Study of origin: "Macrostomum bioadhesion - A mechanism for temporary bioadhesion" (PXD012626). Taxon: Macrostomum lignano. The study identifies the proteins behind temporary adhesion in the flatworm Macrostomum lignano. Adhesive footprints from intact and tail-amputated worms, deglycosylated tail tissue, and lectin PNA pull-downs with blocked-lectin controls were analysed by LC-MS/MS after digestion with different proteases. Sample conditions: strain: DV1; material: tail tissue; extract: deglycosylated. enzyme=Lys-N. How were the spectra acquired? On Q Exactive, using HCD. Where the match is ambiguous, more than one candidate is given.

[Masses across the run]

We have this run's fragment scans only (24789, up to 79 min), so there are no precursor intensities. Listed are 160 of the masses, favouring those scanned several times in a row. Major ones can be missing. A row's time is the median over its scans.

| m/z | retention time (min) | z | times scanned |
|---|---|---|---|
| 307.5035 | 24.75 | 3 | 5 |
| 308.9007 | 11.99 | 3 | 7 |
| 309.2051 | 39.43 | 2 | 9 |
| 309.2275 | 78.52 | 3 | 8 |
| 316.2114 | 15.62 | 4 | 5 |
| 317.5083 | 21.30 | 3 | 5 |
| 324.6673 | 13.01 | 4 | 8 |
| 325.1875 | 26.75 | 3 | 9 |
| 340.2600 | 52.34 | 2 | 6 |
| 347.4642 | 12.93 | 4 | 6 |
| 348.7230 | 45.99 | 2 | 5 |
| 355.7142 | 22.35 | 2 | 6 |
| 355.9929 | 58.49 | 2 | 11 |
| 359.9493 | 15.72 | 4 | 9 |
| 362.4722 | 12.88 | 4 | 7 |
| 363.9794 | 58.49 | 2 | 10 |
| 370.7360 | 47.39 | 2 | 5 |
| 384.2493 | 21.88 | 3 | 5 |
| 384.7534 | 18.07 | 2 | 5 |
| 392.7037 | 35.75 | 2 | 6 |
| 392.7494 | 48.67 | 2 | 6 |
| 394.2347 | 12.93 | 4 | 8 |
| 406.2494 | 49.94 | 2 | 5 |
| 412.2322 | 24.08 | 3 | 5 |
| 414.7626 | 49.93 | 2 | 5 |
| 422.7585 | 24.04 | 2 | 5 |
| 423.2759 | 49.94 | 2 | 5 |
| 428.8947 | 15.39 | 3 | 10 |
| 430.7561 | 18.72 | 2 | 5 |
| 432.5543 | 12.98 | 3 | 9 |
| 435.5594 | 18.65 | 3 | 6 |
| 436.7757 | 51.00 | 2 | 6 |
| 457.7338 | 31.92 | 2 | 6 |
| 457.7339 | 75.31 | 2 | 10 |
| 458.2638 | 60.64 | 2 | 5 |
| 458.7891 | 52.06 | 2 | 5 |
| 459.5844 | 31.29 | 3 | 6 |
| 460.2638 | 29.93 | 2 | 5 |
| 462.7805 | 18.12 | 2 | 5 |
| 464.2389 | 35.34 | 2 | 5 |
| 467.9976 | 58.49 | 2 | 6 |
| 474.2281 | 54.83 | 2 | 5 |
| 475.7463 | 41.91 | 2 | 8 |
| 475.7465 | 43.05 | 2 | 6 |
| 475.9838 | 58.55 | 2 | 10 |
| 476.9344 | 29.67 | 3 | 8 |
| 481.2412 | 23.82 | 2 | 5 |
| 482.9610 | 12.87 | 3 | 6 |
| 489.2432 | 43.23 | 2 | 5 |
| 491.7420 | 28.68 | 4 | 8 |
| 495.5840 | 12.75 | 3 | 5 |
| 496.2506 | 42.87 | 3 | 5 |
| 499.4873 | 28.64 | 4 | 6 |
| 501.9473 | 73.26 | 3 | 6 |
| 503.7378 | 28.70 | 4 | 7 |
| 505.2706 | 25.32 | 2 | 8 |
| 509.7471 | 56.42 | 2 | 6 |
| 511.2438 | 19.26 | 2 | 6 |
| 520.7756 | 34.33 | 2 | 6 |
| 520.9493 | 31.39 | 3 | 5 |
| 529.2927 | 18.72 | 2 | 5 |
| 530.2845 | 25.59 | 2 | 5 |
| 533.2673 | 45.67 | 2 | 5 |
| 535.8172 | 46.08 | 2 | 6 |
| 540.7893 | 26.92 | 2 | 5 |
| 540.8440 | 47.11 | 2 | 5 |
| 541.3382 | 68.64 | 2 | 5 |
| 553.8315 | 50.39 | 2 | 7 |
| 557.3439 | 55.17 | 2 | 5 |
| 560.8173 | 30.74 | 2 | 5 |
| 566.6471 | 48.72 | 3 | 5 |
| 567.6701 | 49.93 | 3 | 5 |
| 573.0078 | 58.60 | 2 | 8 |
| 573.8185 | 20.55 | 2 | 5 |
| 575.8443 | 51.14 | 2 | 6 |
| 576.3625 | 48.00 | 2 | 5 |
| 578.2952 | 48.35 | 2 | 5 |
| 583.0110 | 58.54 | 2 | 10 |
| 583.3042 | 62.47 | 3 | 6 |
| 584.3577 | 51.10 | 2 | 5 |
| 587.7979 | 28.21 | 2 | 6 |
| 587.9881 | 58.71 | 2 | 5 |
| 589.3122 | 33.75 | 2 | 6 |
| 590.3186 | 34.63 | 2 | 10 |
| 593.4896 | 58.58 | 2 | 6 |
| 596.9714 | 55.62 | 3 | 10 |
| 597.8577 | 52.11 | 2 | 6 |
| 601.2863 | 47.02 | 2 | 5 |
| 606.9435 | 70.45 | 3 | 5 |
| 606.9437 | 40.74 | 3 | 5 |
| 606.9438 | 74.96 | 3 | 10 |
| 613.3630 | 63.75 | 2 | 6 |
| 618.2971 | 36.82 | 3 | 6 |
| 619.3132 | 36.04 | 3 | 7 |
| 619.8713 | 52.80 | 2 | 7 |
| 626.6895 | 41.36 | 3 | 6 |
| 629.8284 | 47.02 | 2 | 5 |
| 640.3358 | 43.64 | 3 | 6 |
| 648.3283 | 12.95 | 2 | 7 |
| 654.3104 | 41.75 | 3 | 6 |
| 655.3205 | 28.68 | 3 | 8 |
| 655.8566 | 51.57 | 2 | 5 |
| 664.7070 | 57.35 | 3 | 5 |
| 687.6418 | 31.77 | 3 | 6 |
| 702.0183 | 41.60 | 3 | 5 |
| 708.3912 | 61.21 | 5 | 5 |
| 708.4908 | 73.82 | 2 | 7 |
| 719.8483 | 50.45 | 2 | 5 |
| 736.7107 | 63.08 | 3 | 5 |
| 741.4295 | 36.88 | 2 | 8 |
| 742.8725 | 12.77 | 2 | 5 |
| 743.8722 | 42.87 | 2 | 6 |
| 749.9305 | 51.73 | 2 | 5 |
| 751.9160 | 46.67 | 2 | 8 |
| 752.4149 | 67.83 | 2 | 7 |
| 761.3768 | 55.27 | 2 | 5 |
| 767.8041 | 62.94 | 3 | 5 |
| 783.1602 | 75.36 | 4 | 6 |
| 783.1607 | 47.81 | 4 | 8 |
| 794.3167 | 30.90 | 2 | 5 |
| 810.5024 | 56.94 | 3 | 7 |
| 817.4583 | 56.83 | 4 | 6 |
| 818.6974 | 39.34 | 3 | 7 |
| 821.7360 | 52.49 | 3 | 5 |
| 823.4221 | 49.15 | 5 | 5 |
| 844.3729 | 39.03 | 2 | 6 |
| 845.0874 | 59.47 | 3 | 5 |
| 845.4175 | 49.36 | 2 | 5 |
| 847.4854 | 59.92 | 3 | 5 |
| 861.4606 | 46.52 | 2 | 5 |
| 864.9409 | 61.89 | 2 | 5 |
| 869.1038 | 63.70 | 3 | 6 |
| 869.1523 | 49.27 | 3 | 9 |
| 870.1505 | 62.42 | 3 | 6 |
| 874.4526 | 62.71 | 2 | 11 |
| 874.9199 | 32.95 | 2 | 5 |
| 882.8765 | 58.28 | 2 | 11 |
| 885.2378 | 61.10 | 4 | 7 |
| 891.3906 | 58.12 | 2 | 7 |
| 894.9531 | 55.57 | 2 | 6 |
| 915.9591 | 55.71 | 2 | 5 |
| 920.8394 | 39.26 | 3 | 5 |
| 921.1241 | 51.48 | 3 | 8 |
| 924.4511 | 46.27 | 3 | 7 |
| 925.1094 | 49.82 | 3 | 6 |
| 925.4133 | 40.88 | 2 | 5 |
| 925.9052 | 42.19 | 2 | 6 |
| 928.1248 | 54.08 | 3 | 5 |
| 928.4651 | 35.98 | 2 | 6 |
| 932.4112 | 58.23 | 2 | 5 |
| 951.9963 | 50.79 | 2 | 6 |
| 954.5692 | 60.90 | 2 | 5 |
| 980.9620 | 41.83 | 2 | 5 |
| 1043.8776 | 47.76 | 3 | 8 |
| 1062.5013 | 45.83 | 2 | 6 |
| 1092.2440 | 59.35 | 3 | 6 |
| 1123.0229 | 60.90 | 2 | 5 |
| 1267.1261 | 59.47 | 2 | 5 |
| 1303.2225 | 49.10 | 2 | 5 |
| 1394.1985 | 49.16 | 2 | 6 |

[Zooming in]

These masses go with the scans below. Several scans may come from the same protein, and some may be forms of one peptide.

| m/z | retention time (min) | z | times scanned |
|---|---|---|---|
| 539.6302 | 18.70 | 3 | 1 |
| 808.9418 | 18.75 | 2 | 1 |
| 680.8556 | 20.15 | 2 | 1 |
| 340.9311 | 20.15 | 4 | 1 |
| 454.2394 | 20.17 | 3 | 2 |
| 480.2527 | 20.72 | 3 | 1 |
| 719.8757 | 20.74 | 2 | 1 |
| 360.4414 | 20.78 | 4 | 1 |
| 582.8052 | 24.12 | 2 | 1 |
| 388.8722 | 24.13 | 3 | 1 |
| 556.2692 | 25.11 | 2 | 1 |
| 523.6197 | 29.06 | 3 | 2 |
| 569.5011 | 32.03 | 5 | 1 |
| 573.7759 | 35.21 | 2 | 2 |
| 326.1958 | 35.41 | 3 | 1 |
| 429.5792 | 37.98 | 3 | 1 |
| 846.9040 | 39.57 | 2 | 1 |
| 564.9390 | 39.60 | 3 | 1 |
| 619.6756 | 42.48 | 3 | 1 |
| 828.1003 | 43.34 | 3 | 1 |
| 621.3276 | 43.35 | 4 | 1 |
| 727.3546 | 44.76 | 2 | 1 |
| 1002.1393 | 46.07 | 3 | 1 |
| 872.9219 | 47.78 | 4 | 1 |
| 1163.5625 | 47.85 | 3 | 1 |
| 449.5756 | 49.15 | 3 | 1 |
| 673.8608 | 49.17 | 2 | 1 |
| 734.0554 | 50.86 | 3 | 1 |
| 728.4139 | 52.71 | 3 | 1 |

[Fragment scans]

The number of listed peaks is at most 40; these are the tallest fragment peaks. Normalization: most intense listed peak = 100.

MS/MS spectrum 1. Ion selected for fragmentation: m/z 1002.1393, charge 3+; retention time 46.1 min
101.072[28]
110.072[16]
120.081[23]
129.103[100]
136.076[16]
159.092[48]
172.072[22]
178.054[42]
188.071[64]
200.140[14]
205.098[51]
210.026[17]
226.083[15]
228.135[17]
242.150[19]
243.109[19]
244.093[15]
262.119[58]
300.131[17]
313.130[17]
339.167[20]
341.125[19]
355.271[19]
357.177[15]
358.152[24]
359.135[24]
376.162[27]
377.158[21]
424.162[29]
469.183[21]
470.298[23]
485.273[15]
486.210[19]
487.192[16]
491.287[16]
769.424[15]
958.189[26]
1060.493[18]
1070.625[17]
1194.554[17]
Proposed peptide: KLIDNGQC(cam)MGQEDAVKEQVENLQNGW at M+1
Confidence: high, 85%
Protein: SH3 domain-containing protein (BOX15_Mlig018154g1, A0A267GU25)
Labelled peaks: 205.10 (y1 +W); 262.12 (y2 +G); 376.16 (y3 +N); 355.27 (b3 +KLI); 470.30 (b4 +D); 769.42 (b7 +NGQ); 1060.49 (b9 +C(cam)M); 358.15 (y3-18); 359.14 (y3-17); 486.21 (y4-18); 487.19 (y4-17); 300.13 (internal NGQ); 339.17 (internal EQV-18); 357.18 (internal EQV); 485.27 (internal VKEQ); 101.07 (imm(Q)); 159.09 (imm(W))

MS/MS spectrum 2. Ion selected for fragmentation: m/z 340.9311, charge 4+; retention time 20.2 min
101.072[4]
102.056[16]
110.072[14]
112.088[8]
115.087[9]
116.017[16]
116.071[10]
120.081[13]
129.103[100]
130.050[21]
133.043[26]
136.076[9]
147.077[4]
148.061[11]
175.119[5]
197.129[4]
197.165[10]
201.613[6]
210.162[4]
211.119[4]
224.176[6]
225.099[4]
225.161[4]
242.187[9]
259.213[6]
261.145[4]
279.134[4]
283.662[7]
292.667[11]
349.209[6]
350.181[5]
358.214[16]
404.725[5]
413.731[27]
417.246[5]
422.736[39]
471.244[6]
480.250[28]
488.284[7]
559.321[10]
Proposed peptide: KLC(cam)DERAARLE
Confidence: very high, 99%
Protein: SH3 domain-containing protein (BOX15_Mlig018154g1, A0A267GU25)
Labelled peaks: 148.06 (y1 +E); 261.15 (y2 +L); 417.25 (y3 +R); 488.28 (y4 +A); 559.32 (y5 +A); 358.21 (y6(2+) +R); 422.74 (y7(2+) +E); 480.25 (y8(2+) +D); 242.19 (b2 +KL); 201.61 (b3(2+) +C(cam)); 130.05 (y1-18); 349.21 (y6-18(2+)); 413.73 (y7-18(2+)); 471.24 (y8-18(2+)); 224.18 (b2-18); 225.16 (b2-17); 102.06 (imm(E)); 112.09 (imm(R-17)); 133.04 (imm(C(cam)))

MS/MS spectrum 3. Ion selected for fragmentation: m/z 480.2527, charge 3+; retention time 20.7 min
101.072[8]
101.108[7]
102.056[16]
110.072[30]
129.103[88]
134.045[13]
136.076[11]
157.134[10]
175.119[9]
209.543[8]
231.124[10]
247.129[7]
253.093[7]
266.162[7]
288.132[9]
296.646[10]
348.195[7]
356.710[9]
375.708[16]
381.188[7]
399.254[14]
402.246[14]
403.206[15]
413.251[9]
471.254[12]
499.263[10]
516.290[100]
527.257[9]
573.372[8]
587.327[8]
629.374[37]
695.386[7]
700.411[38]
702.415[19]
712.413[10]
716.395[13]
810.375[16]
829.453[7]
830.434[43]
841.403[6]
Proposed peptide: KHDQTEAINNRL
Confidence: very high, 99%
Protein: SH3 domain-containing protein (BOX15_Mlig018154g1, A0A267GU25)
Labelled peaks: 402.25 (y3 +NRL); 516.29 (y4 +N); 629.37 (y5 +I); 700.41 (y6 +A); 829.45 (y7 +E); 266.16 (b2 +KH); 381.19 (b3 +D); 810.38 (b7); 499.26 (y4-17); 296.65 (b5-18(2+)); 101.11 (a1); 253.09 (internal HD); 101.07 (imm(Q)); 102.06 (imm(E)); 110.07 (imm(H))

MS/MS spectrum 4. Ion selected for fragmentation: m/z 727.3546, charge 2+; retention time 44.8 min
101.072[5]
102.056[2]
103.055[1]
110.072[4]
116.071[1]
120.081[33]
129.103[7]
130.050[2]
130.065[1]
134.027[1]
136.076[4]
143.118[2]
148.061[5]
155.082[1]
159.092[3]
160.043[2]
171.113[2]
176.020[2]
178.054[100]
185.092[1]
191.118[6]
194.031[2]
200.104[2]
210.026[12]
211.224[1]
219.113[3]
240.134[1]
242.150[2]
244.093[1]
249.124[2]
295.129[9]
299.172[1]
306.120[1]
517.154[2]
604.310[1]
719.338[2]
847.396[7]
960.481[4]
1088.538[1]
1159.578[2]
Proposed peptide: KQEAFDAGLQAFE
Confidence: very high, 99%
Protein: SH3 domain-containing protein (BOX15_Mlig018154g1, A0A267GU25)
Labelled peaks: 148.06 (y1 +E); 295.13 (y2 +F); 604.31 (b5); 719.34 (b6 +D); 847.40 (b8 +AG); 960.48 (b9 +L); 1088.54 (b10 +Q); 1159.58 (b11 +A); 130.05 (y1-18); 240.13 (b2-17); 242.15 (internal AGL); 244.09 (internal DAG); 299.17 (internal GLQ); 101.07 (imm(Q)); 102.06 (imm(E)); 120.08 (imm(F))

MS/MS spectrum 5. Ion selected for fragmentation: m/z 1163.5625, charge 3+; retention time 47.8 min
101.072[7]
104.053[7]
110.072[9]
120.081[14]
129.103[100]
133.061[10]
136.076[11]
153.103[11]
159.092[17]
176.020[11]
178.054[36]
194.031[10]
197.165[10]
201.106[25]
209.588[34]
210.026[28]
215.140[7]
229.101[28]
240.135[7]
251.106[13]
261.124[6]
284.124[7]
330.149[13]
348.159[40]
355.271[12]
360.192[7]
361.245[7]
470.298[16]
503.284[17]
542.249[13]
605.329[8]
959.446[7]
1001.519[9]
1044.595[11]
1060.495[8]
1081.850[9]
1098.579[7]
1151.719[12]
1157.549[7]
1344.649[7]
Proposed peptide: KLIDNGQC(cam)MGQEDAVKEQVENLQNGWKELN at M+1
Confidence: low, 60%
Protein: SH3 domain-containing protein (BOX15_Mlig018154g1, A0A267GU25), if the peptide is right
Labelled peaks: 133.06 (y1 +N); 503.28 (y4 +KEL); 1344.65 (y11); 355.27 (b3 +KLI); 470.30 (b4 +D); 1060.50 (b9); 1157.55 (precursor-17(3+)); 101.07 (imm(Q)); 104.05 (imm(M)); 159.09 (imm(W))

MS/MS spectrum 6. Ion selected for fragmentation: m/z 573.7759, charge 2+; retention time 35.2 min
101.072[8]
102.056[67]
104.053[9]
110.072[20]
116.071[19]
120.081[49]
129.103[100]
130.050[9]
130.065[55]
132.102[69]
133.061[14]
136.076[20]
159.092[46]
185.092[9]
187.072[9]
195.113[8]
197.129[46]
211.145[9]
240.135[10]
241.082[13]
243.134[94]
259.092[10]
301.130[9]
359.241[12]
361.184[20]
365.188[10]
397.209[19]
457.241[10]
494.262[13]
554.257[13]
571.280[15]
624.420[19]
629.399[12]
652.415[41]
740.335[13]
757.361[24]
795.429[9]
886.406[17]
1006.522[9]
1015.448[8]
Proposed peptide: KQAENWEEL
Confidence: very high, 99%
Protein: SH3 domain-containing protein (BOX15_Mlig018154g1, A0A267GU25)
Labelled peaks: 132.10 (y1 +L); 457.24 (b4); 571.28 (b5 +N); 757.36 (b6 +W); 886.41 (b7 +E); 1015.45 (b8 +E); 243.13 (y2-18); 240.14 (b2-17); 554.26 (b5-17); 740.34 (b6-17); 101.07 (imm(Q)); 102.06 (imm(E)); 159.09 (imm(W))

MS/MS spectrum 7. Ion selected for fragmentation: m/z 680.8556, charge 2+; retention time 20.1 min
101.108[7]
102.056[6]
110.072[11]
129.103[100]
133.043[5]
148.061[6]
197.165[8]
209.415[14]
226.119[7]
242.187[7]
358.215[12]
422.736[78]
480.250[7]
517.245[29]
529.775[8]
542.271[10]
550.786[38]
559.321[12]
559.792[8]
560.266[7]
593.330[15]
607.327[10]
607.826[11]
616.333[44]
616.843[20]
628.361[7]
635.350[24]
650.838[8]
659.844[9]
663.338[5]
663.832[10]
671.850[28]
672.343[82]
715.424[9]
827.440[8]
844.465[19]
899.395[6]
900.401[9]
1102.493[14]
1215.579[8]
The same neutral mass as scan 2, in a different charge state and at about the same time. Shared peaks include that scan's b2, y1, y5, y6(2+), y7(2+) and y8(2+).
Proposed peptide: KLC(cam)DERAARLE
Confidence: very high, 99%
Protein: SH3 domain-containing protein (BOX15_Mlig018154g1, A0A267GU25)
Labelled peaks: 148.06 (y1 +E); 559.32 (y5); 715.42 (y6 +R); 358.22 (y6(2+)); 844.47 (y7 +E); 422.74 (y7(2+)); 480.25 (y8(2+) +D); 560.27 (y9(2+) +C(cam)); 242.19 (b2 +KL); 517.25 (b4 +C(cam)D); 550.79 (b9(2+)); 607.33 (b10(2+) +L); 827.44 (y7-17); 1102.49 (y9-17); 1215.58 (y10-17); 542.27 (b9-17(2+)); 101.11 (a1); 671.85 (precursor-18(2+)); 672.34 (precursor-17(2+)); 102.06 (imm(E)); 133.04 (imm(C(cam))); 607.83 (b10(2+) iso1)

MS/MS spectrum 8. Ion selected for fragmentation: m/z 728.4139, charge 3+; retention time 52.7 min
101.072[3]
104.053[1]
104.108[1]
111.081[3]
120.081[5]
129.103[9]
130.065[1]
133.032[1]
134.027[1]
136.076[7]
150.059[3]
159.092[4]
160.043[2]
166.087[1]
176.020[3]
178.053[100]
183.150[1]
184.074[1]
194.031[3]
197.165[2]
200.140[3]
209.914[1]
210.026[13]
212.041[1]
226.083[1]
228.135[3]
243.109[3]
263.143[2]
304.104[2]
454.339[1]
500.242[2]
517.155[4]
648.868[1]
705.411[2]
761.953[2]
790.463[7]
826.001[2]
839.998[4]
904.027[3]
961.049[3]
Proposed peptide: KILVQSGELGRDLLGVQNLM
Confidence: high, 90%
Protein: SH3 domain-containing protein (BOX15_Mlig018154g1, A0A267GU25)
Labelled peaks: 150.06 (y1 +M); 263.14 (y2 +L); 454.34 (b4); 648.87 (b12(2+)); 705.41 (b13(2+) +L); 761.95 (b14(2+) +L); 790.46 (b15(2+) +G); 840.00 (b16(2+) +V); 904.03 (b17(2+) +Q); 961.05 (b18(2+) +N); 101.07 (imm(Q)); 104.05 (imm(M))

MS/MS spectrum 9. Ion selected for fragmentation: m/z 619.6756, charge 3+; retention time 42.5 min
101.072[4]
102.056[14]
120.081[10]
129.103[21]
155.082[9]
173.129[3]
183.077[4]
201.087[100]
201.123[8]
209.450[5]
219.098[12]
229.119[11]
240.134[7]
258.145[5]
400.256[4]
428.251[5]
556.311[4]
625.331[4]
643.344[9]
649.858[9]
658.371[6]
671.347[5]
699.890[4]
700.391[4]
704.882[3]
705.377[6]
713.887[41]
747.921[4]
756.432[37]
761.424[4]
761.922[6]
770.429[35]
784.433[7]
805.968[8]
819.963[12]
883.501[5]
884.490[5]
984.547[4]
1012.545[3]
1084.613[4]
Proposed peptide: KEGIQSISALRDQLVEA
Confidence: very high, 99%
Protein: SH3 domain-containing protein (BOX15_Mlig018154g1, A0A267GU25)
Labelled peaks: 219.10 (y2 +EA); 258.15 (b2 +KE); 428.25 (b4 +GI); 556.31 (b5 +Q); 643.34 (b6 +S); 756.43 (b7 +I); 649.86 (b12(2+)); 713.89 (b13(2+) +Q); 770.43 (b14(2+) +L); 819.96 (b15(2+) +V); 884.49 (b16(2+) +E); 201.09 (y2-18); 240.13 (b2-18); 625.33 (b6-18); 704.88 (b13-18(2+)); 705.38 (b13-17(2+)); 761.42 (b14-18(2+)); 761.92 (b14-17(2+)); 400.26 (a4); 173.13 (internal SI-28); 201.12 (internal SI); 229.12 (internal VE); 101.07 (imm(Q)); 102.06 (imm(E))

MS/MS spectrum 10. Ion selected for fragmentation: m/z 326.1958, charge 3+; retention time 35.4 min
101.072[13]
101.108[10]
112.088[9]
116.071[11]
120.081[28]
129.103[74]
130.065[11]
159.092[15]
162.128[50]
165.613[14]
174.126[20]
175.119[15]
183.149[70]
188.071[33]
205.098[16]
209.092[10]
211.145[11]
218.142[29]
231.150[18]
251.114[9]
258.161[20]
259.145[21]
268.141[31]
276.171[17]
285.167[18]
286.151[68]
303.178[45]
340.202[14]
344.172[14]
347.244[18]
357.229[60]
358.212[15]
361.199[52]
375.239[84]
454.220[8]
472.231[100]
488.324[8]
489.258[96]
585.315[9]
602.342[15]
Proposed peptide: KFVLQRW
Confidence: very high, 99%
Protein: SH3 domain-containing protein (BOX15_Mlig018154g1, A0A267GU25)
Labelled peaks: 205.10 (y1 +W); 361.20 (y2 +R); 489.26 (y3 +Q); 602.34 (y4 +L); 276.17 (b2 +KF); 375.24 (b3 +V); 488.32 (b4 +L); 344.17 (y2-17); 472.23 (y3-17); 585.32 (y4-17); 258.16 (b2-18); 259.15 (b2-17); 357.23 (b3-18); 358.21 (b3-17); 101.11 (a1); 347.24 (a3); 285.17 (internal QR); 101.07 (imm(Q)); 112.09 (imm(R-17)); 120.08 (imm(F)); 159.09 (imm(W))

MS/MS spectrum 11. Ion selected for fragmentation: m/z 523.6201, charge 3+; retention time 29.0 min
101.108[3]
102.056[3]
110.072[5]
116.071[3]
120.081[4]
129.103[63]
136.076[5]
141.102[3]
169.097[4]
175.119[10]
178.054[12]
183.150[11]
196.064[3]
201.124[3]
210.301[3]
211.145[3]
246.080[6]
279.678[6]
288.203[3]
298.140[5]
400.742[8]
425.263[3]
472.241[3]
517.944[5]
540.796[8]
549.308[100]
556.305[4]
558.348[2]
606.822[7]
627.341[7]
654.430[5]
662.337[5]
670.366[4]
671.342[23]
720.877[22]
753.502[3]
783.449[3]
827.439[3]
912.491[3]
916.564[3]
Proposed peptide: KVEDPAEIENRLR
Confidence: very high, 99%
Protein: SH3 domain-containing protein (BOX15_Mlig018154g1, A0A267GU25)
Labelled peaks: 175.12 (y1 +R); 288.20 (y2 +L); 558.35 (y4 +NR); 279.68 (y4(2+)); 400.74 (y6(2+) +IE); 549.31 (y9(2+) +PAE); 606.82 (y10(2+) +D); 671.34 (y11(2+) +E); 720.88 (y12(2+) +V); 472.24 (b4); 670.37 (y5-17); 783.45 (y6-17); 912.49 (y7-17); 540.80 (y9-17(2+)); 662.34 (y11-18(2+)); 211.15 (b2-17); 101.11 (a1); 517.94 (precursor-17(3+)); 141.10 (internal PA-28); 169.10 (internal PA); 298.14 (internal PAE); 102.06 (imm(E))

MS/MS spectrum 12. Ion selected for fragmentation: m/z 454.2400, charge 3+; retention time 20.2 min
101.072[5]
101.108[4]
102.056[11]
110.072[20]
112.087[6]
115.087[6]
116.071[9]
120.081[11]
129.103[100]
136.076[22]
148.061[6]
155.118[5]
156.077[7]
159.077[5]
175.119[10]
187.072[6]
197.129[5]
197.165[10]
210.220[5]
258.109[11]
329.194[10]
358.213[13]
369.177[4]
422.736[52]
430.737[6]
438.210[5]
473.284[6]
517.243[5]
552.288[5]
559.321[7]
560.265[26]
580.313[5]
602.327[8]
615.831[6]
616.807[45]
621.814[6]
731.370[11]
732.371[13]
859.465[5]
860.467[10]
Same neutral mass as scan 7, at another charge and at about the same time. Recurring here: scan 7's b4, y1, y5, y6(2+), y7(2+) and y9(2+).
Proposed peptide: KLC(cam)DERAARLE
Confidence: very high, 99%
Protein: SH3 domain-containing protein (BOX15_Mlig018154g1, A0A267GU25)
Labelled peaks: 148.06 (y1 +E); 559.32 (y5); 358.21 (y6(2+) +R); 422.74 (y7(2+) +E); 560.27 (y9(2+) +C(cam)D); 616.81 (y10(2+) +L); 517.24 (b4); 101.11 (a1); 102.06 (imm(E)); 112.09 (imm(R-17))

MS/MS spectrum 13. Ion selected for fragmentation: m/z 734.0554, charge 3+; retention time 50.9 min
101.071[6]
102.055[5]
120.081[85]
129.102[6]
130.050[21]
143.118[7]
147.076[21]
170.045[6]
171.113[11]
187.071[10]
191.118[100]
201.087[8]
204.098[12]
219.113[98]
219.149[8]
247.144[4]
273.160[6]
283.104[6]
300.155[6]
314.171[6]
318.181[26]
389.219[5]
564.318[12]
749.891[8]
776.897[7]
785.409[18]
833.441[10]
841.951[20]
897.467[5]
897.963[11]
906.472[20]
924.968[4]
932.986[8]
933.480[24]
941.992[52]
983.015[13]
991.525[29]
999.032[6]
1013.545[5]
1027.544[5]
Proposed peptide: AFVAELAANADRLRGVVENGQ
Confidence: very high, 99%
Protein: SH3 domain-containing protein (BOX15_Mlig018154g1, A0A267GU25)
Labelled peaks: 147.08 (y1 +Q); 204.10 (y2 +G); 564.32 (y10(2+)); 749.89 (y14(2+)); 785.41 (y15(2+) +A); 841.95 (y16(2+) +L); 906.47 (y17(2+) +E); 991.53 (y19(2+) +VA); 219.11 (b2 +AF); 318.18 (b3 +V); 389.22 (b4 +A); 999.03 (b19(2+)); 1027.54 (b20(2+) +G); 130.05 (y1-17); 187.07 (y2-17); 776.90 (y15-17(2+)); 833.44 (y16-17(2+)); 897.47 (y17-18(2+)); 897.96 (y17-17(2+)); 932.99 (y18-18(2+)); 983.02 (y19-17(2+)); 191.12 (a2); 143.12 (internal VA-28); 171.11 (internal VA); 201.09 (internal AE); 219.15 (internal FV-28); 247.14 (internal FV); 300.16 (internal VAE); 314.17 (internal AEL); 101.07 (imm(Q)); 102.06 (imm(E)); 120.08 (imm(F))

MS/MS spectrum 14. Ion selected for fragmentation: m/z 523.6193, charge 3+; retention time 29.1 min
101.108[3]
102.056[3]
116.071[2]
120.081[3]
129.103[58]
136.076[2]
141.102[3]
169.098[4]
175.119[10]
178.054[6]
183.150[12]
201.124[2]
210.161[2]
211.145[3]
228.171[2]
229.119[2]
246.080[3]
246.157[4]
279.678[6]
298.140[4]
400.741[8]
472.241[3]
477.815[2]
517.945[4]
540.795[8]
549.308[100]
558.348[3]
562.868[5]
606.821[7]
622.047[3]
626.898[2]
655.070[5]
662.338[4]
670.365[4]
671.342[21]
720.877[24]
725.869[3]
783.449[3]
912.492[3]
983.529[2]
Same precursor as scan 11 and at about the same time. The peaks in common include that scan's y1, y4, y4(2+), y6(2+), y9(2+), y10(2+), y11(2+) and y12(2+).
Proposed peptide: KVEDPAEIENRLR
Confidence: very high, 99%
Protein: SH3 domain-containing protein (BOX15_Mlig018154g1, A0A267GU25)
Labelled peaks: 175.12 (y1 +R); 558.35 (y4 +NRL); 279.68 (y4(2+)); 400.74 (y6(2+) +IE); 549.31 (y9(2+) +PAE); 606.82 (y10(2+) +D); 671.34 (y11(2+) +E); 720.88 (y12(2+) +V); 228.17 (b2 +KV); 472.24 (b4 +ED); 670.37 (y5-17); 783.45 (y6-17); 912.49 (y7-17); 983.53 (y8-17); 540.80 (y9-17(2+)); 662.34 (y11-18(2+)); 210.16 (b2-18); 211.15 (b2-17); 101.11 (a1); 517.95 (precursor-17(3+)); 141.10 (internal PA-28); 169.10 (internal PA); 201.12 (internal VE-28); 229.12 (internal VE); 298.14 (internal PAE); 102.06 (imm(E))

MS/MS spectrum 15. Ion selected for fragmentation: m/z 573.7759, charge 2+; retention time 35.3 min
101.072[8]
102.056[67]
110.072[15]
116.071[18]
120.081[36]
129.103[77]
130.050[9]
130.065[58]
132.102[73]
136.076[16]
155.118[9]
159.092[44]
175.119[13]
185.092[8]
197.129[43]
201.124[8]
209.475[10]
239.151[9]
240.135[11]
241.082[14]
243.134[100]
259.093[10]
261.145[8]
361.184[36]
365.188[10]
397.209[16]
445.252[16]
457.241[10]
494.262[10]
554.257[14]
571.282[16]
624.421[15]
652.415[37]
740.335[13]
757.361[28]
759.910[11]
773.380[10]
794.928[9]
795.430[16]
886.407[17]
The same precursor as scan 6 and at about the same time. Shared peaks include that scan's b4, b5, b6, b7 and y1.
Proposed peptide: KQAENWEEL
Confidence: very high, 99%
Protein: SH3 domain-containing protein (BOX15_Mlig018154g1, A0A267GU25)
Labelled peaks: 132.10 (y1 +L); 261.15 (y2 +E); 457.24 (b4); 571.28 (b5 +N); 757.36 (b6 +W); 886.41 (b7 +E); 243.13 (y2-18); 239.15 (b2-18); 240.14 (b2-17); 554.26 (b5-17); 740.34 (b6-17); 101.07 (imm(Q)); 102.06 (imm(E)); 159.09 (imm(W))

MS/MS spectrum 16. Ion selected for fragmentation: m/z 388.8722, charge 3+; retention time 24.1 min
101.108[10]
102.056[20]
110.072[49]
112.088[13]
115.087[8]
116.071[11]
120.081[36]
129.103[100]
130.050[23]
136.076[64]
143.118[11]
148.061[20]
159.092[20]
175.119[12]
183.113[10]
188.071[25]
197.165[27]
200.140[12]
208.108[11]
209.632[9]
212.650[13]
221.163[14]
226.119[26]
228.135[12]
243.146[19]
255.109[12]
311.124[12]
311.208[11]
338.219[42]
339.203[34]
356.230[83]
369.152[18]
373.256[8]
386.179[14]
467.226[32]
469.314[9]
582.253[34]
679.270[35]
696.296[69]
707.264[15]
Proposed peptide: KNLINDRYE
Confidence: very high, 99%
Protein: SH3 domain-containing protein (BOX15_Mlig018154g1, A0A267GU25)
Labelled peaks: 148.06 (y1 +E); 311.12 (y2 +Y); 467.23 (y3 +R); 582.25 (y4 +D); 696.30 (y5 +N); 243.15 (b2 +KN); 356.23 (b3 +L); 469.31 (b4 +I); 130.05 (y1-18); 679.27 (y5-17); 226.12 (b2-17); 338.22 (b3-18); 339.20 (b3-17); 101.11 (a1); 200.14 (internal NL-28); 228.14 (internal NL); 386.18 (internal NDR); 102.06 (imm(E)); 112.09 (imm(R-17)); 136.08 (imm(Y))

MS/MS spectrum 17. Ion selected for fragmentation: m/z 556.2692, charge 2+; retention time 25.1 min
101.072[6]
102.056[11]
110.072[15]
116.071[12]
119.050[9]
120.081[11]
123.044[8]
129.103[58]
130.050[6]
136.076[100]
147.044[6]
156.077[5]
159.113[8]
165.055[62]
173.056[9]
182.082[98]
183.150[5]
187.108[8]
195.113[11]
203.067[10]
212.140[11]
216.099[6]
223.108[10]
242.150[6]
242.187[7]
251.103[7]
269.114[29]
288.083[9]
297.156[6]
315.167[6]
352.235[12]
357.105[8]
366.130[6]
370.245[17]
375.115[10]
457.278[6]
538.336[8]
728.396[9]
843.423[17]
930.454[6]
Proposed peptide: KLQSVGDDSY
Confidence: very high, 99%
Protein: SH3 domain-containing protein (BOX15_Mlig018154g1, A0A267GU25)
Labelled peaks: 182.08 (y1 +Y); 269.11 (y2 +S); 242.19 (b2 +KL); 370.25 (b3 +Q); 457.28 (b4 +S); 728.40 (b7 +VGD); 843.42 (b8 +D); 930.45 (b9 +S); 251.10 (y2-18); 366.13 (y3-18); 352.24 (b3-18); 538.34 (b5-18); 159.11 (internal SV-28); 173.06 (internal GD); 187.11 (internal SV); 203.07 (internal DS); 216.10 (internal QS); 242.15 (internal LQ); 288.08 (internal GDD); 297.16 (internal QSV-18); 315.17 (internal QSV); 375.12 (internal GDDS); 101.07 (imm(Q)); 136.08 (imm(Y))

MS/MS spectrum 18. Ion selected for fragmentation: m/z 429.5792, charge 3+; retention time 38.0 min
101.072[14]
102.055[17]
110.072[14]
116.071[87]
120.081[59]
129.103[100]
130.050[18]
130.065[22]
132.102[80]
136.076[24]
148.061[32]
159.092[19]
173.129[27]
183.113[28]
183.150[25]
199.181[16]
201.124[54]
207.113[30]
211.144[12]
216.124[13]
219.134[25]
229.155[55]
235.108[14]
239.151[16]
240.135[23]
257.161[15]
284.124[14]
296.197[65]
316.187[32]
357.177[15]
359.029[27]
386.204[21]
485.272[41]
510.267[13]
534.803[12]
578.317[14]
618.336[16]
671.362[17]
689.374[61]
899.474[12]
Proposed peptide: KQEVLARWGSL
Confidence: very high, 99%
Protein: SH3 domain-containing protein (BOX15_Mlig018154g1, A0A267GU25)
Labelled peaks: 132.10 (y1 +L); 219.13 (y2 +S); 618.34 (y5 +RWG); 689.37 (y6 +A); 257.16 (b2 +KQ); 386.20 (b3 +E); 485.27 (b4 +V); 534.80 (b9(2+)); 578.32 (b10(2+) +S); 201.12 (y2-18); 671.36 (y6-18); 239.15 (b2-18); 240.14 (b2-17); 120.08 (b2-18(2+)); 357.18 (internal QEV); 101.07 (imm(Q)); 102.06 (imm(E)); 159.09 (imm(W))

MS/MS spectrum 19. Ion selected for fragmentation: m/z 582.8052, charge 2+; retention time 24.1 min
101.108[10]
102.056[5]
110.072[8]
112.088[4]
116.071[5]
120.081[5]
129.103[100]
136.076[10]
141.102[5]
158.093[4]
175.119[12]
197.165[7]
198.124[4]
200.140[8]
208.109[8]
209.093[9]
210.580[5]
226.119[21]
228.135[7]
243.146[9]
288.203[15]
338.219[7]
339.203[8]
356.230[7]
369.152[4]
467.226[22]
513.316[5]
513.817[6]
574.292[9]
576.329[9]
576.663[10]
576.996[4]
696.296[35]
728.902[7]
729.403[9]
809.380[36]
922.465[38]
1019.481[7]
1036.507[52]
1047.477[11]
Same neutral mass as scan 16, in a different charge state and at about the same time. Recurring here: scan 16's b2, b3, y3 and y5.
Proposed peptide: KNLINDRYE
Confidence: very high, 99%
Protein: SH3 domain-containing protein (BOX15_Mlig018154g1, A0A267GU25)
Labelled peaks: 467.23 (y3 +RYE); 696.30 (y5 +ND); 809.38 (y6 +I); 922.47 (y7 +L); 1036.51 (y8 +N); 243.15 (b2 +KN); 356.23 (b3 +L); 1019.48 (y8-17); 226.12 (b2-17); 338.22 (b3-18); 339.20 (b3-17); 101.11 (a1); 574.29 (precursor-17(2+)); 200.14 (internal NL-28); 228.14 (internal NL); 102.06 (imm(E)); 112.09 (imm(R-17)); 136.08 (imm(Y))

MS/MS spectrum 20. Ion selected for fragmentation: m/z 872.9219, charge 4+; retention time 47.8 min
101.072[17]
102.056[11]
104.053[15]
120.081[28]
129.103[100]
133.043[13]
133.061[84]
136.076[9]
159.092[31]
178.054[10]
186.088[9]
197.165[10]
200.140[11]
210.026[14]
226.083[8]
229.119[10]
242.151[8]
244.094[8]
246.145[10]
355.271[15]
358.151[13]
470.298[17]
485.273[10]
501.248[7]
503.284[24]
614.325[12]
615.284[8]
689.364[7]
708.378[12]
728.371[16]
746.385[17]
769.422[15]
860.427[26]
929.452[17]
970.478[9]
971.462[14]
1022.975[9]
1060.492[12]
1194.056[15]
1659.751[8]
Proposed peptide: KLIDNGQC(cam)MGQEDAVKEQVENLQNGWKELN at M+1
Confidence: high, 90%
Protein: SH3 domain-containing protein (BOX15_Mlig018154g1, A0A267GU25)
Labelled peaks: 133.06 (y1 +N); 246.15 (y2 +L); 503.28 (y4 +KE); 689.36 (y5 +W); 746.39 (y6 +G); 860.43 (y7 +N); 355.27 (b3 +KLI); 470.30 (b4 +D); 769.42 (b7 +NGQ); 929.45 (b8 +C(cam)); 1060.49 (b9 +M); 1659.75 (b15); 1022.98 (b18(2+) +KEQ); 1194.06 (b21(2+) +VEN); 229.12 (y2-17); 485.27 (y4-18); 728.37 (y6-18); 970.48 (y8-18); 971.46 (y8-17); 186.09 (internal GQ); 226.08 (internal EN-18); 242.15 (internal LQ); 244.09 (internal EN); 358.15 (internal NGW); 501.25 (internal GWKE); 101.07 (imm(Q)); 102.06 (imm(E)); 104.05 (imm(M)); 133.04 (imm(C(cam))); 159.09 (imm(W))

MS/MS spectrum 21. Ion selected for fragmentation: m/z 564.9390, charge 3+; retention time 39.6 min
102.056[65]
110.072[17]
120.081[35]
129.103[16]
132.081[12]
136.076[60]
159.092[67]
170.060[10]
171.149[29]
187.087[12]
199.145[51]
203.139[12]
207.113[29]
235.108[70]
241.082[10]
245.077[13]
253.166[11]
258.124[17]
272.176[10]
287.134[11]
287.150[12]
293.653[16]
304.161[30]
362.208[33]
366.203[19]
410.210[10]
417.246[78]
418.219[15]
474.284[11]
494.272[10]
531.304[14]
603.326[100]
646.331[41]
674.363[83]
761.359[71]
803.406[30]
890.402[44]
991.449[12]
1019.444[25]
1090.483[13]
Proposed peptide: FRNLDDEEAWIRE
Confidence: very high, 99%
Protein: SH3 domain-containing protein (BOX15_Mlig018154g1, A0A267GU25)
Labelled peaks: 304.16 (y2 +RE); 417.25 (y3 +I); 603.33 (y4 +W); 674.36 (y5 +A); 803.41 (y6 +E); 418.22 (b3 +FRN); 531.30 (b4 +L); 646.33 (b5 +D); 761.36 (b6 +D); 890.40 (b7 +E); 1019.44 (b8 +E); 1090.48 (b9 +A); 287.13 (y2-17); 293.65 (y4-17(2+)); 287.15 (b2-17); 991.45 (a8); 245.08 (internal DE); 258.12 (internal AW); 102.06 (imm(E)); 120.08 (imm(F)); 159.09 (imm(W))

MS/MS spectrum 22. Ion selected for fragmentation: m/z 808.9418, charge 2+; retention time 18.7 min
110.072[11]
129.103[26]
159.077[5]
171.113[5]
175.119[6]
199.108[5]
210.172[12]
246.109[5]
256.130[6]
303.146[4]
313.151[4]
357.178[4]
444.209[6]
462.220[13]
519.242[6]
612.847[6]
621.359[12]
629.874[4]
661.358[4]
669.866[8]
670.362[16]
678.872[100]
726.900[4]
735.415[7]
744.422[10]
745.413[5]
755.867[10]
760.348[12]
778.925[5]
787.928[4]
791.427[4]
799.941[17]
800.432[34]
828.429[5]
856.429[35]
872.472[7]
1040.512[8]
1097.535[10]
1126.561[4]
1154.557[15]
Proposed peptide: KGSTARRDQLKDLE
Confidence: high, 90%
Protein: SH3 domain-containing protein (BOX15_Mlig018154g1, A0A267GU25)
Labelled peaks: 745.41 (y6); 872.47 (b8); 621.36 (b11(2+) +QLK); 678.87 (b12(2+) +D); 735.42 (b13(2+) +L); 256.13 (b3-17); 357.18 (b4-17); 612.85 (b11-17(2+)); 669.87 (b12-18(2+)); 670.36 (b12-17(2+)); 726.90 (b13-17(2+)); 799.94 (precursor-18(2+)); 800.43 (precursor-17(2+)); 246.11 (internal GST)

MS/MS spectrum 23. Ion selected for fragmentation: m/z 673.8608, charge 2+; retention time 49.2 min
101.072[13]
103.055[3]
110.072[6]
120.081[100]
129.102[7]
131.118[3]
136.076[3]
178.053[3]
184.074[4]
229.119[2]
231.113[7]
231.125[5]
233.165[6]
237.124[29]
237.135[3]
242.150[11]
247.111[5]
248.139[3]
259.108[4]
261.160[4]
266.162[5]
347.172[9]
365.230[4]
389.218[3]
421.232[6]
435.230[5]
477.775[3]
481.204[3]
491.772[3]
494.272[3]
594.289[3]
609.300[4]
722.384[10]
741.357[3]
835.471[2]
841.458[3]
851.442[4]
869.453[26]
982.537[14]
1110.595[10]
Proposed peptide: KHVEDLFLQFA
Confidence: very high, 99%
Protein: SH3 domain-containing protein (BOX15_Mlig018154g1, A0A267GU25)
Labelled peaks: 237.12 (y2 +FA); 266.16 (b2 +KH); 365.23 (b3 +V); 494.27 (b4 +E); 609.30 (b5 +D); 722.38 (b6 +L); 869.45 (b7 +F); 435.23 (b7(2+)); 982.54 (b8 +L); 491.77 (b8(2+)); 1110.60 (b9 +Q); 347.17 (y3-18); 851.44 (b7-18); 841.46 (a7); 229.12 (internal VE); 233.17 (internal LF-28); 237.14 (internal HV); 242.15 (internal LQ); 261.16 (internal LF); 389.22 (internal FLQ); 481.20 (internal HVED); 101.07 (imm(Q)); 110.07 (imm(H)); 120.08 (imm(F))

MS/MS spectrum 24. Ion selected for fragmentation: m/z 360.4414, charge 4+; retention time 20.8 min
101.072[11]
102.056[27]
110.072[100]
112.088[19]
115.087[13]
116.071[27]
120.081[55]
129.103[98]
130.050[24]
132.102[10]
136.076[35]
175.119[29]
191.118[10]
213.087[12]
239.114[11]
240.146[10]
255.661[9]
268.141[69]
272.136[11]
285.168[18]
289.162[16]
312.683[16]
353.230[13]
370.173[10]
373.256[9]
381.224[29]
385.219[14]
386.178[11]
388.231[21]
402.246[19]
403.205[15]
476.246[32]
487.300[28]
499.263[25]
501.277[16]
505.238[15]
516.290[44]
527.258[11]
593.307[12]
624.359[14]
Proposed peptide: KHDQTEAINNRL
Confidence: high, 90%
Protein: SH3 domain-containing protein (BOX15_Mlig018154g1, A0A267GU25)
Labelled peaks: 132.10 (y1 +L); 402.25 (y3 +NR); 516.29 (y4 +N); 370.17 (b6(2+)); 385.22 (y3-17); 499.26 (y4-17); 101.07 (imm(Q)); 102.06 (imm(E)); 110.07 (imm(H)); 112.09 (imm(R-17))

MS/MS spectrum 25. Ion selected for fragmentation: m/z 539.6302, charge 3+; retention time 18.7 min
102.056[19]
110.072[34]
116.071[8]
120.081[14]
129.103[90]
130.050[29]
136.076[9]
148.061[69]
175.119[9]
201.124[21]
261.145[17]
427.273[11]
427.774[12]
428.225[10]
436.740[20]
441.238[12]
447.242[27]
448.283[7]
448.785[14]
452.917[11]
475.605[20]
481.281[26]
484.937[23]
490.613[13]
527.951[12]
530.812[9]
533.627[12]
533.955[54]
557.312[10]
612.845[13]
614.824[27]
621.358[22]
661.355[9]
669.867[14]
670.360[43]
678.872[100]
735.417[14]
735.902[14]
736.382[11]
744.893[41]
The same neutral mass as scan 22, in a different charge state and at about the same time. The peaks in common include scan 22's b11(2+), b12(2+) and b13(2+).
Proposed peptide: KGSTARRDQLKDLE
Confidence: high, 90%
Protein: SH3 domain-containing protein (BOX15_Mlig018154g1, A0A267GU25)
Labelled peaks: 148.06 (y1 +E); 261.15 (y2 +L); 744.89 (y13(2+)); 436.74 (b8(2+)); 557.31 (b10(2+) +QL); 621.36 (b11(2+) +K); 678.87 (b12(2+) +D); 735.42 (b13(2+) +L); 130.05 (y1-18); 736.38 (y13-17(2+)); 428.23 (b8-17(2+)); 612.85 (b11-17(2+)); 669.87 (b12-18(2+)); 670.36 (b12-17(2+)); 533.63 (precursor-18(3+)); 533.96 (precursor-17(3+)); 102.06 (imm(E))

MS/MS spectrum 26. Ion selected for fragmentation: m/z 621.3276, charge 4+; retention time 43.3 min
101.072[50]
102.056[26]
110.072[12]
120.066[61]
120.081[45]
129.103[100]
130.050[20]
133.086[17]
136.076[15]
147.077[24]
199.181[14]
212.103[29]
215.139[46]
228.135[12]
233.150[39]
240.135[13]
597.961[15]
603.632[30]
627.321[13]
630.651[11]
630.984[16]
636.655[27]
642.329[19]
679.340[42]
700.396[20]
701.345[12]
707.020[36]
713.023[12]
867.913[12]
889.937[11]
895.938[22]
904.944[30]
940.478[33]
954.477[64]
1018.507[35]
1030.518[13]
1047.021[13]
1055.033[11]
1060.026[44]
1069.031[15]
Proposed peptide: KESIVRSDDYGRDLSSVQTLLT
Confidence: high, 90%
Protein: SH3 domain-containing protein (BOX15_Mlig018154g1, A0A267GU25)
Labelled peaks: 120.07 (y1 +T); 233.15 (y2 +L); 1030.52 (b9); 904.94 (b16(2+)); 603.63 (b16(3+)); 954.48 (b17(2+) +V); 636.66 (b17(3+)); 1018.51 (b18(2+) +Q); 679.34 (b18(3+)); 1069.03 (b19(2+) +T); 713.02 (b19(3+)); 102.06 (y1-18); 215.14 (y2-18); 240.14 (b2-18); 895.94 (b16-18(2+)); 1060.03 (b19-18(2+)); 228.14 (internal VQ); 101.07 (imm(Q)); 136.08 (imm(Y))

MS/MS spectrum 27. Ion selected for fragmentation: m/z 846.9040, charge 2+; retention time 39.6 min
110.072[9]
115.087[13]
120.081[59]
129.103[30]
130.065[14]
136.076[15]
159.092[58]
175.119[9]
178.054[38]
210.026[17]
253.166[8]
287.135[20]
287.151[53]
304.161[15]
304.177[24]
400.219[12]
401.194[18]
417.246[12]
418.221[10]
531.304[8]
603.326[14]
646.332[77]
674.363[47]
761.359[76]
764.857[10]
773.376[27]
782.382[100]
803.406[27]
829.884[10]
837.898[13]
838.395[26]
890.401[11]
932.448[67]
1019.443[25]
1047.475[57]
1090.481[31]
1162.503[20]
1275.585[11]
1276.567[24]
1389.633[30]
Same neutral mass as scan 21, in a different charge state and at about the same time. Shared peaks include that scan's b7, b8, b9, y2, y3, y4, y5 and y6.
Proposed peptide: FRNLDDEEAWIRE
Confidence: very high, 99%
Protein: SH3 domain-containing protein (BOX15_Mlig018154g1, A0A267GU25)
Labelled peaks: 304.16 (y2 +RE); 417.25 (y3 +I); 603.33 (y4 +W); 674.36 (y5 +A); 803.41 (y6 +E); 932.45 (y7 +E); 1047.48 (y8 +D); 1162.50 (y9 +D); 1275.59 (y10 +L); 304.18 (b2 +FR); 418.22 (b3 +N); 531.30 (b4 +L); 646.33 (b5 +D); 761.36 (b6 +D); 890.40 (b7 +E); 1019.44 (b8 +E); 1090.48 (b9 +A); 1276.57 (b10 +W); 1389.63 (b11 +I); 773.38 (b12(2+) +R); 287.14 (y2-17); 400.22 (y3-17); 287.15 (b2-17); 401.19 (b3-17); 764.86 (b12-17(2+)); 837.90 (precursor-18(2+)); 838.40 (precursor-17(2+)); 120.08 (imm(F)); 159.09 (imm(W))

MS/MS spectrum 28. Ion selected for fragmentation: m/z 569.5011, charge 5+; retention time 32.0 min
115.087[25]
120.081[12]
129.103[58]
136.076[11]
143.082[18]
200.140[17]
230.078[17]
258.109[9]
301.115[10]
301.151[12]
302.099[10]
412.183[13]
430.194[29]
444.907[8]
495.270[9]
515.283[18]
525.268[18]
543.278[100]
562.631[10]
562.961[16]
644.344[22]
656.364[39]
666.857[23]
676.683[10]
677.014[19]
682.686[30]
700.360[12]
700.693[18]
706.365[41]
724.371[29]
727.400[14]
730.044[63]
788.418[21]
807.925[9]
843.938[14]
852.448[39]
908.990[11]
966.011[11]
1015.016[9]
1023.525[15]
Proposed peptide: KGDELIAADNIQKDTIERRC(cam)EGLKA
Confidence: very high, 99%
Protein: SH3 domain-containing protein (BOX15_Mlig018154g1, A0A267GU25)
Labelled peaks: 495.27 (y8(2+)); 666.86 (y11(2+) +TIE); 444.91 (y11(3+)); 724.37 (y12(2+) +D); 788.42 (y13(2+) +K); 852.45 (y14(2+) +Q); 908.99 (y15(2+) +I); 966.01 (y16(2+) +N); 644.34 (y16(3+)); 1023.53 (y17(2+) +D); 682.69 (y17(3+)); 706.37 (y18(3+) +A); 730.04 (y19(3+) +A); 301.15 (b3 +KGD); 430.19 (b4 +E); 543.28 (b5 +L); 656.36 (b6 +I); 727.40 (b7 +A); 200.14 (y2-18); 843.94 (y14-17(2+)); 1015.02 (y17-17(2+)); 412.18 (b4-18); 525.27 (b5-18); 515.28 (a5); 115.09 (internal AA-28); 143.08 (internal AA); 230.08 (internal DN); 258.11 (internal AAD); 301.12 (internal ADN); 302.10 (internal GDE)

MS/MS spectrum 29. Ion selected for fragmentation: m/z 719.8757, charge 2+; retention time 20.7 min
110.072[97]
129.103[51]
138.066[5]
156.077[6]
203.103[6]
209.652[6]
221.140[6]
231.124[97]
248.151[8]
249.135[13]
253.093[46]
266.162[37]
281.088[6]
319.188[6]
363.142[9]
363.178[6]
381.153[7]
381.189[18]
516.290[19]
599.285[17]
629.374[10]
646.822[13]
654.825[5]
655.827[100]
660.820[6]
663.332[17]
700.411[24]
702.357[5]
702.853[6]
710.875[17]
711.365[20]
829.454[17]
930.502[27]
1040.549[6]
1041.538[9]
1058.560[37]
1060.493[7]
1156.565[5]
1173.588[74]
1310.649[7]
The same neutral mass as scan 3, in a different charge state and at about the same time. The peaks in common include that scan's b2, b3, y4, y5, y6 and y7.
Proposed peptide: KHDQTEAINNRL
Confidence: very high, 99%
Protein: SH3 domain-containing protein (BOX15_Mlig018154g1, A0A267GU25)
Labelled peaks: 516.29 (y4); 629.37 (y5 +I); 700.41 (y6 +A); 829.45 (y7 +E); 930.50 (y8 +T); 1058.56 (y9 +Q); 1173.59 (y10 +D); 1310.65 (y11 +H); 655.83 (y11(2+)); 266.16 (b2 +KH); 381.19 (b3 +D); 1040.55 (y9-18); 1041.54 (y9-17); 1156.57 (y10-17); 646.82 (y11-18(2+)); 248.15 (b2-18); 249.14 (b2-17); 363.18 (b3-18); 710.88 (precursor-18(2+)); 711.37 (precursor-17(2+)); 253.09 (internal HD); 381.15 (internal HDQ); 110.07 (imm(H))

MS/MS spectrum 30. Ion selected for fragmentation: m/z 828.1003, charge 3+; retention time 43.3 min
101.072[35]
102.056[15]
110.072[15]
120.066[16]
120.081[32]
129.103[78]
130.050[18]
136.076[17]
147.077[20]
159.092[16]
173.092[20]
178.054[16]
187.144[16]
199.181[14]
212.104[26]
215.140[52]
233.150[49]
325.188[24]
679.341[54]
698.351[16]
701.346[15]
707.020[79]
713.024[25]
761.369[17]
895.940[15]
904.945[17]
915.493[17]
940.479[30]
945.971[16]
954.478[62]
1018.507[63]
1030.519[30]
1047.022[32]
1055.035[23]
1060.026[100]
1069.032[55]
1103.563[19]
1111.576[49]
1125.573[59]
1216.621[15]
Same neutral mass as scan 26, in a different charge state and at about the same time. The peaks in common include scan 26's b9, b16(2+), b17(2+), b18(2+), b19(2+), y1 and y2.
Proposed peptide: KESIVRSDDYGRDLSSVQTLLT
Confidence: high, 90%
Protein: SH3 domain-containing protein (BOX15_Mlig018154g1, A0A267GU25)
Labelled peaks: 120.07 (y1 +T); 233.15 (y2 +L); 173.09 (b3(2+) +KES); 915.49 (b8); 1030.52 (b9 +D); 761.37 (b13(2+)); 904.95 (b16(2+) +LSS); 954.48 (b17(2+) +V); 1018.51 (b18(2+) +Q); 1069.03 (b19(2+) +T); 1125.57 (b20(2+) +L); 102.06 (y1-18); 215.14 (y2-18); 895.94 (b16-18(2+)); 945.97 (b17-17(2+)); 1060.03 (b19-18(2+)); 101.07 (imm(Q)); 136.08 (imm(Y))

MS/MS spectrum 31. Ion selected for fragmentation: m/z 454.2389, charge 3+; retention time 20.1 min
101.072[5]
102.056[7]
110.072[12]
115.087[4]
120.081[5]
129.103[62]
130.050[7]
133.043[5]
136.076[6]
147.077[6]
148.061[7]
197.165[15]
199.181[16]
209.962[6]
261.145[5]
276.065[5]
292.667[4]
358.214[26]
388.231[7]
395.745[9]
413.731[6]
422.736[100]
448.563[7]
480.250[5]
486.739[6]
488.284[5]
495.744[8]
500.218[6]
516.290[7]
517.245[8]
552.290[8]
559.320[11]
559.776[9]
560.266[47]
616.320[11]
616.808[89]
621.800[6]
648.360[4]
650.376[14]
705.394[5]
The same neutral mass as scan 2, at another charge and at about the same time. Recurring here: that scan's y1, y2, y4, y5, y6(2+), y7(2+) and y8(2+).
Proposed peptide: KLC(cam)DERAARLE
Confidence: very high, 99%
Protein: SH3 domain-containing protein (BOX15_Mlig018154g1, A0A267GU25)
Labelled peaks: 148.06 (y1 +E); 261.15 (y2 +L); 488.28 (y4 +AR); 559.32 (y5 +A); 358.21 (y6(2+) +R); 422.74 (y7(2+) +E); 480.25 (y8(2+) +D); 560.27 (y9(2+) +C(cam)); 616.81 (y10(2+) +L); 517.25 (b4); 130.05 (y1-18); 413.73 (y7-18(2+)); 500.22 (b4-17); 448.56 (precursor-17(3+)); 276.07 (internal C(cam)D); 102.06 (imm(E)); 133.04 (imm(C(cam)))

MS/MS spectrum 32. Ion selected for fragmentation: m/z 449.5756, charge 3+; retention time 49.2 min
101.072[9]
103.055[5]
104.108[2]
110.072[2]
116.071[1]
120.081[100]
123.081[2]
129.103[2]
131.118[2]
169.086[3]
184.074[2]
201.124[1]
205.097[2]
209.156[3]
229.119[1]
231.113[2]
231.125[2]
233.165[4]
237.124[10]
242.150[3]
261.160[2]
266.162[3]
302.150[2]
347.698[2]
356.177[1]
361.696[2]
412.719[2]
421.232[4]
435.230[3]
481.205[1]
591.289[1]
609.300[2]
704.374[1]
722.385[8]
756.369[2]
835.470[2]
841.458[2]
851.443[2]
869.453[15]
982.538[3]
The same neutral mass as scan 23, in a different charge state and at about the same time. Recurring here: that scan's b2, b5, b6, b7, b7(2+), b8 and y2.
Proposed peptide: KHVEDLFLQFA
Confidence: very high, 99%
Protein: SH3 domain-containing protein (BOX15_Mlig018154g1, A0A267GU25)
Labelled peaks: 237.12 (y2 +FA); 266.16 (b2 +KH); 609.30 (b5 +VED); 722.39 (b6 +L); 361.70 (b6(2+)); 869.45 (b7 +F); 435.23 (b7(2+)); 982.54 (b8 +L); 591.29 (b5-18); 704.37 (b6-18); 851.44 (b7-18); 841.46 (a7); 201.12 (internal VE-28); 229.12 (internal VE); 233.17 (internal LF-28); 242.15 (internal LQ); 261.16 (internal LF); 481.21 (internal HVED); 101.07 (imm(Q)); 110.07 (imm(H)); 120.08 (imm(F))

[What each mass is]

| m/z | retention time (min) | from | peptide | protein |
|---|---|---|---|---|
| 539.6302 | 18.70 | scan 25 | KGSTARRDQLKDLE | SH3 domain-containing protein (A0A267GU25) |
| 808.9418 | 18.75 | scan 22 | KGSTARRDQLKDLE | SH3 domain-containing protein (A0A267GU25) |
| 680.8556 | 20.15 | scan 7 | KLC(cam)DERAARLE | SH3 domain-containing protein (A0A267GU25) |
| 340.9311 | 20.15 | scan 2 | KLC(cam)DERAARLE | SH3 domain-containing protein (A0A267GU25) |
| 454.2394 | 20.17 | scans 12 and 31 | KLC(cam)DERAARLE | SH3 domain-containing protein (A0A267GU25) |
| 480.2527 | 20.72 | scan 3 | KHDQTEAINNRL | SH3 domain-containing protein (A0A267GU25) |
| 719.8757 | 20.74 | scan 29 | KHDQTEAINNRL | SH3 domain-containing protein (A0A267GU25) |
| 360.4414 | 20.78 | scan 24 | KHDQTEAINNRL | SH3 domain-containing protein (A0A267GU25) |
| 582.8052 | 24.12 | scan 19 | KNLINDRYE | SH3 domain-containing protein (A0A267GU25) |
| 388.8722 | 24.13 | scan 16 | KNLINDRYE | SH3 domain-containing protein (A0A267GU25) |
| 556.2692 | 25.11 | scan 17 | KLQSVGDDSY | SH3 domain-containing protein (A0A267GU25) |
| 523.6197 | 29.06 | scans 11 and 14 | KVEDPAEIENRLR | SH3 domain-containing protein (A0A267GU25) |
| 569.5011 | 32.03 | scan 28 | KGDELIAADNIQKDTIERRC(cam)EGLKA | SH3 domain-containing protein (A0A267GU25) |
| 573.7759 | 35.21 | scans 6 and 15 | KQAENWEEL | SH3 domain-containing protein (A0A267GU25) |
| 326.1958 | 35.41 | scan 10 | KFVLQRW | SH3 domain-containing protein (A0A267GU25) |
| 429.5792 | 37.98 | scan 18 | KQEVLARWGSL | SH3 domain-containing protein (A0A267GU25) |
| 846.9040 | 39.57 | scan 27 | FRNLDDEEAWIRE | SH3 domain-containing protein (A0A267GU25) |
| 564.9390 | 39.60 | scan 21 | FRNLDDEEAWIRE | SH3 domain-containing protein (A0A267GU25) |
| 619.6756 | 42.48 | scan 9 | KEGIQSISALRDQLVEA | SH3 domain-containing protein (A0A267GU25) |
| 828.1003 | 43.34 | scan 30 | KESIVRSDDYGRDLSSVQTLLT | SH3 domain-containing protein (A0A267GU25) |
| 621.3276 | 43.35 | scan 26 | KESIVRSDDYGRDLSSVQTLLT | SH3 domain-containing protein (A0A267GU25) |
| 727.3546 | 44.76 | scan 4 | KQEAFDAGLQAFE | SH3 domain-containing protein (A0A267GU25) |
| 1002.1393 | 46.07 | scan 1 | KLIDNGQC(cam)MGQEDAVKEQVENLQNGW at M+1 | SH3 domain-containing protein (A0A267GU25) |
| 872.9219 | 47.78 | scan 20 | KLIDNGQC(cam)MGQEDAVKEQVENLQNGWKELN at M+1 | SH3 domain-containing protein (A0A267GU25) |
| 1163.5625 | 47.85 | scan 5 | KLIDNGQC(cam)MGQEDAVKEQVENLQNGWKELN at M+1 (uncertain) | SH3 domain-containing protein (A0A267GU25), if the peptide is right |
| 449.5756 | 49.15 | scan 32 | KHVEDLFLQFA | SH3 domain-containing protein (A0A267GU25) |
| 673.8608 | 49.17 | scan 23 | KHVEDLFLQFA | SH3 domain-containing protein (A0A267GU25) |
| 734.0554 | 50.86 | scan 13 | AFVAELAANADRLRGVVENGQ | SH3 domain-containing protein (A0A267GU25) |
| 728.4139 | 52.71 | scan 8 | KILVQSGELGRDLLGVQNLM | SH3 domain-containing protein (A0A267GU25) |

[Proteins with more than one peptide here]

- Scans 1, 2, 3, 4, 6, 7, 8, 9, 10, 11, 12, 13, 14, 15, 16, 17, 18, 19, 20, 21, 22, 23, 24, 25, 26, 27, 28, 29, 30, 31 and 32: 19 peptides of SH3 domain-containing protein (BOX15_Mlig018154g1, A0A267GU25). These scans cover residues 1472-1482, 1516-1525, 1543-1593, 1686-1694, 1698-1708, 1717-1729, 1731-1750, 1782-1803, 1880-1904, 1943-2013, 2018-2031 and 2035-2045 of its 2416 residues. Scan 5 may belong here too.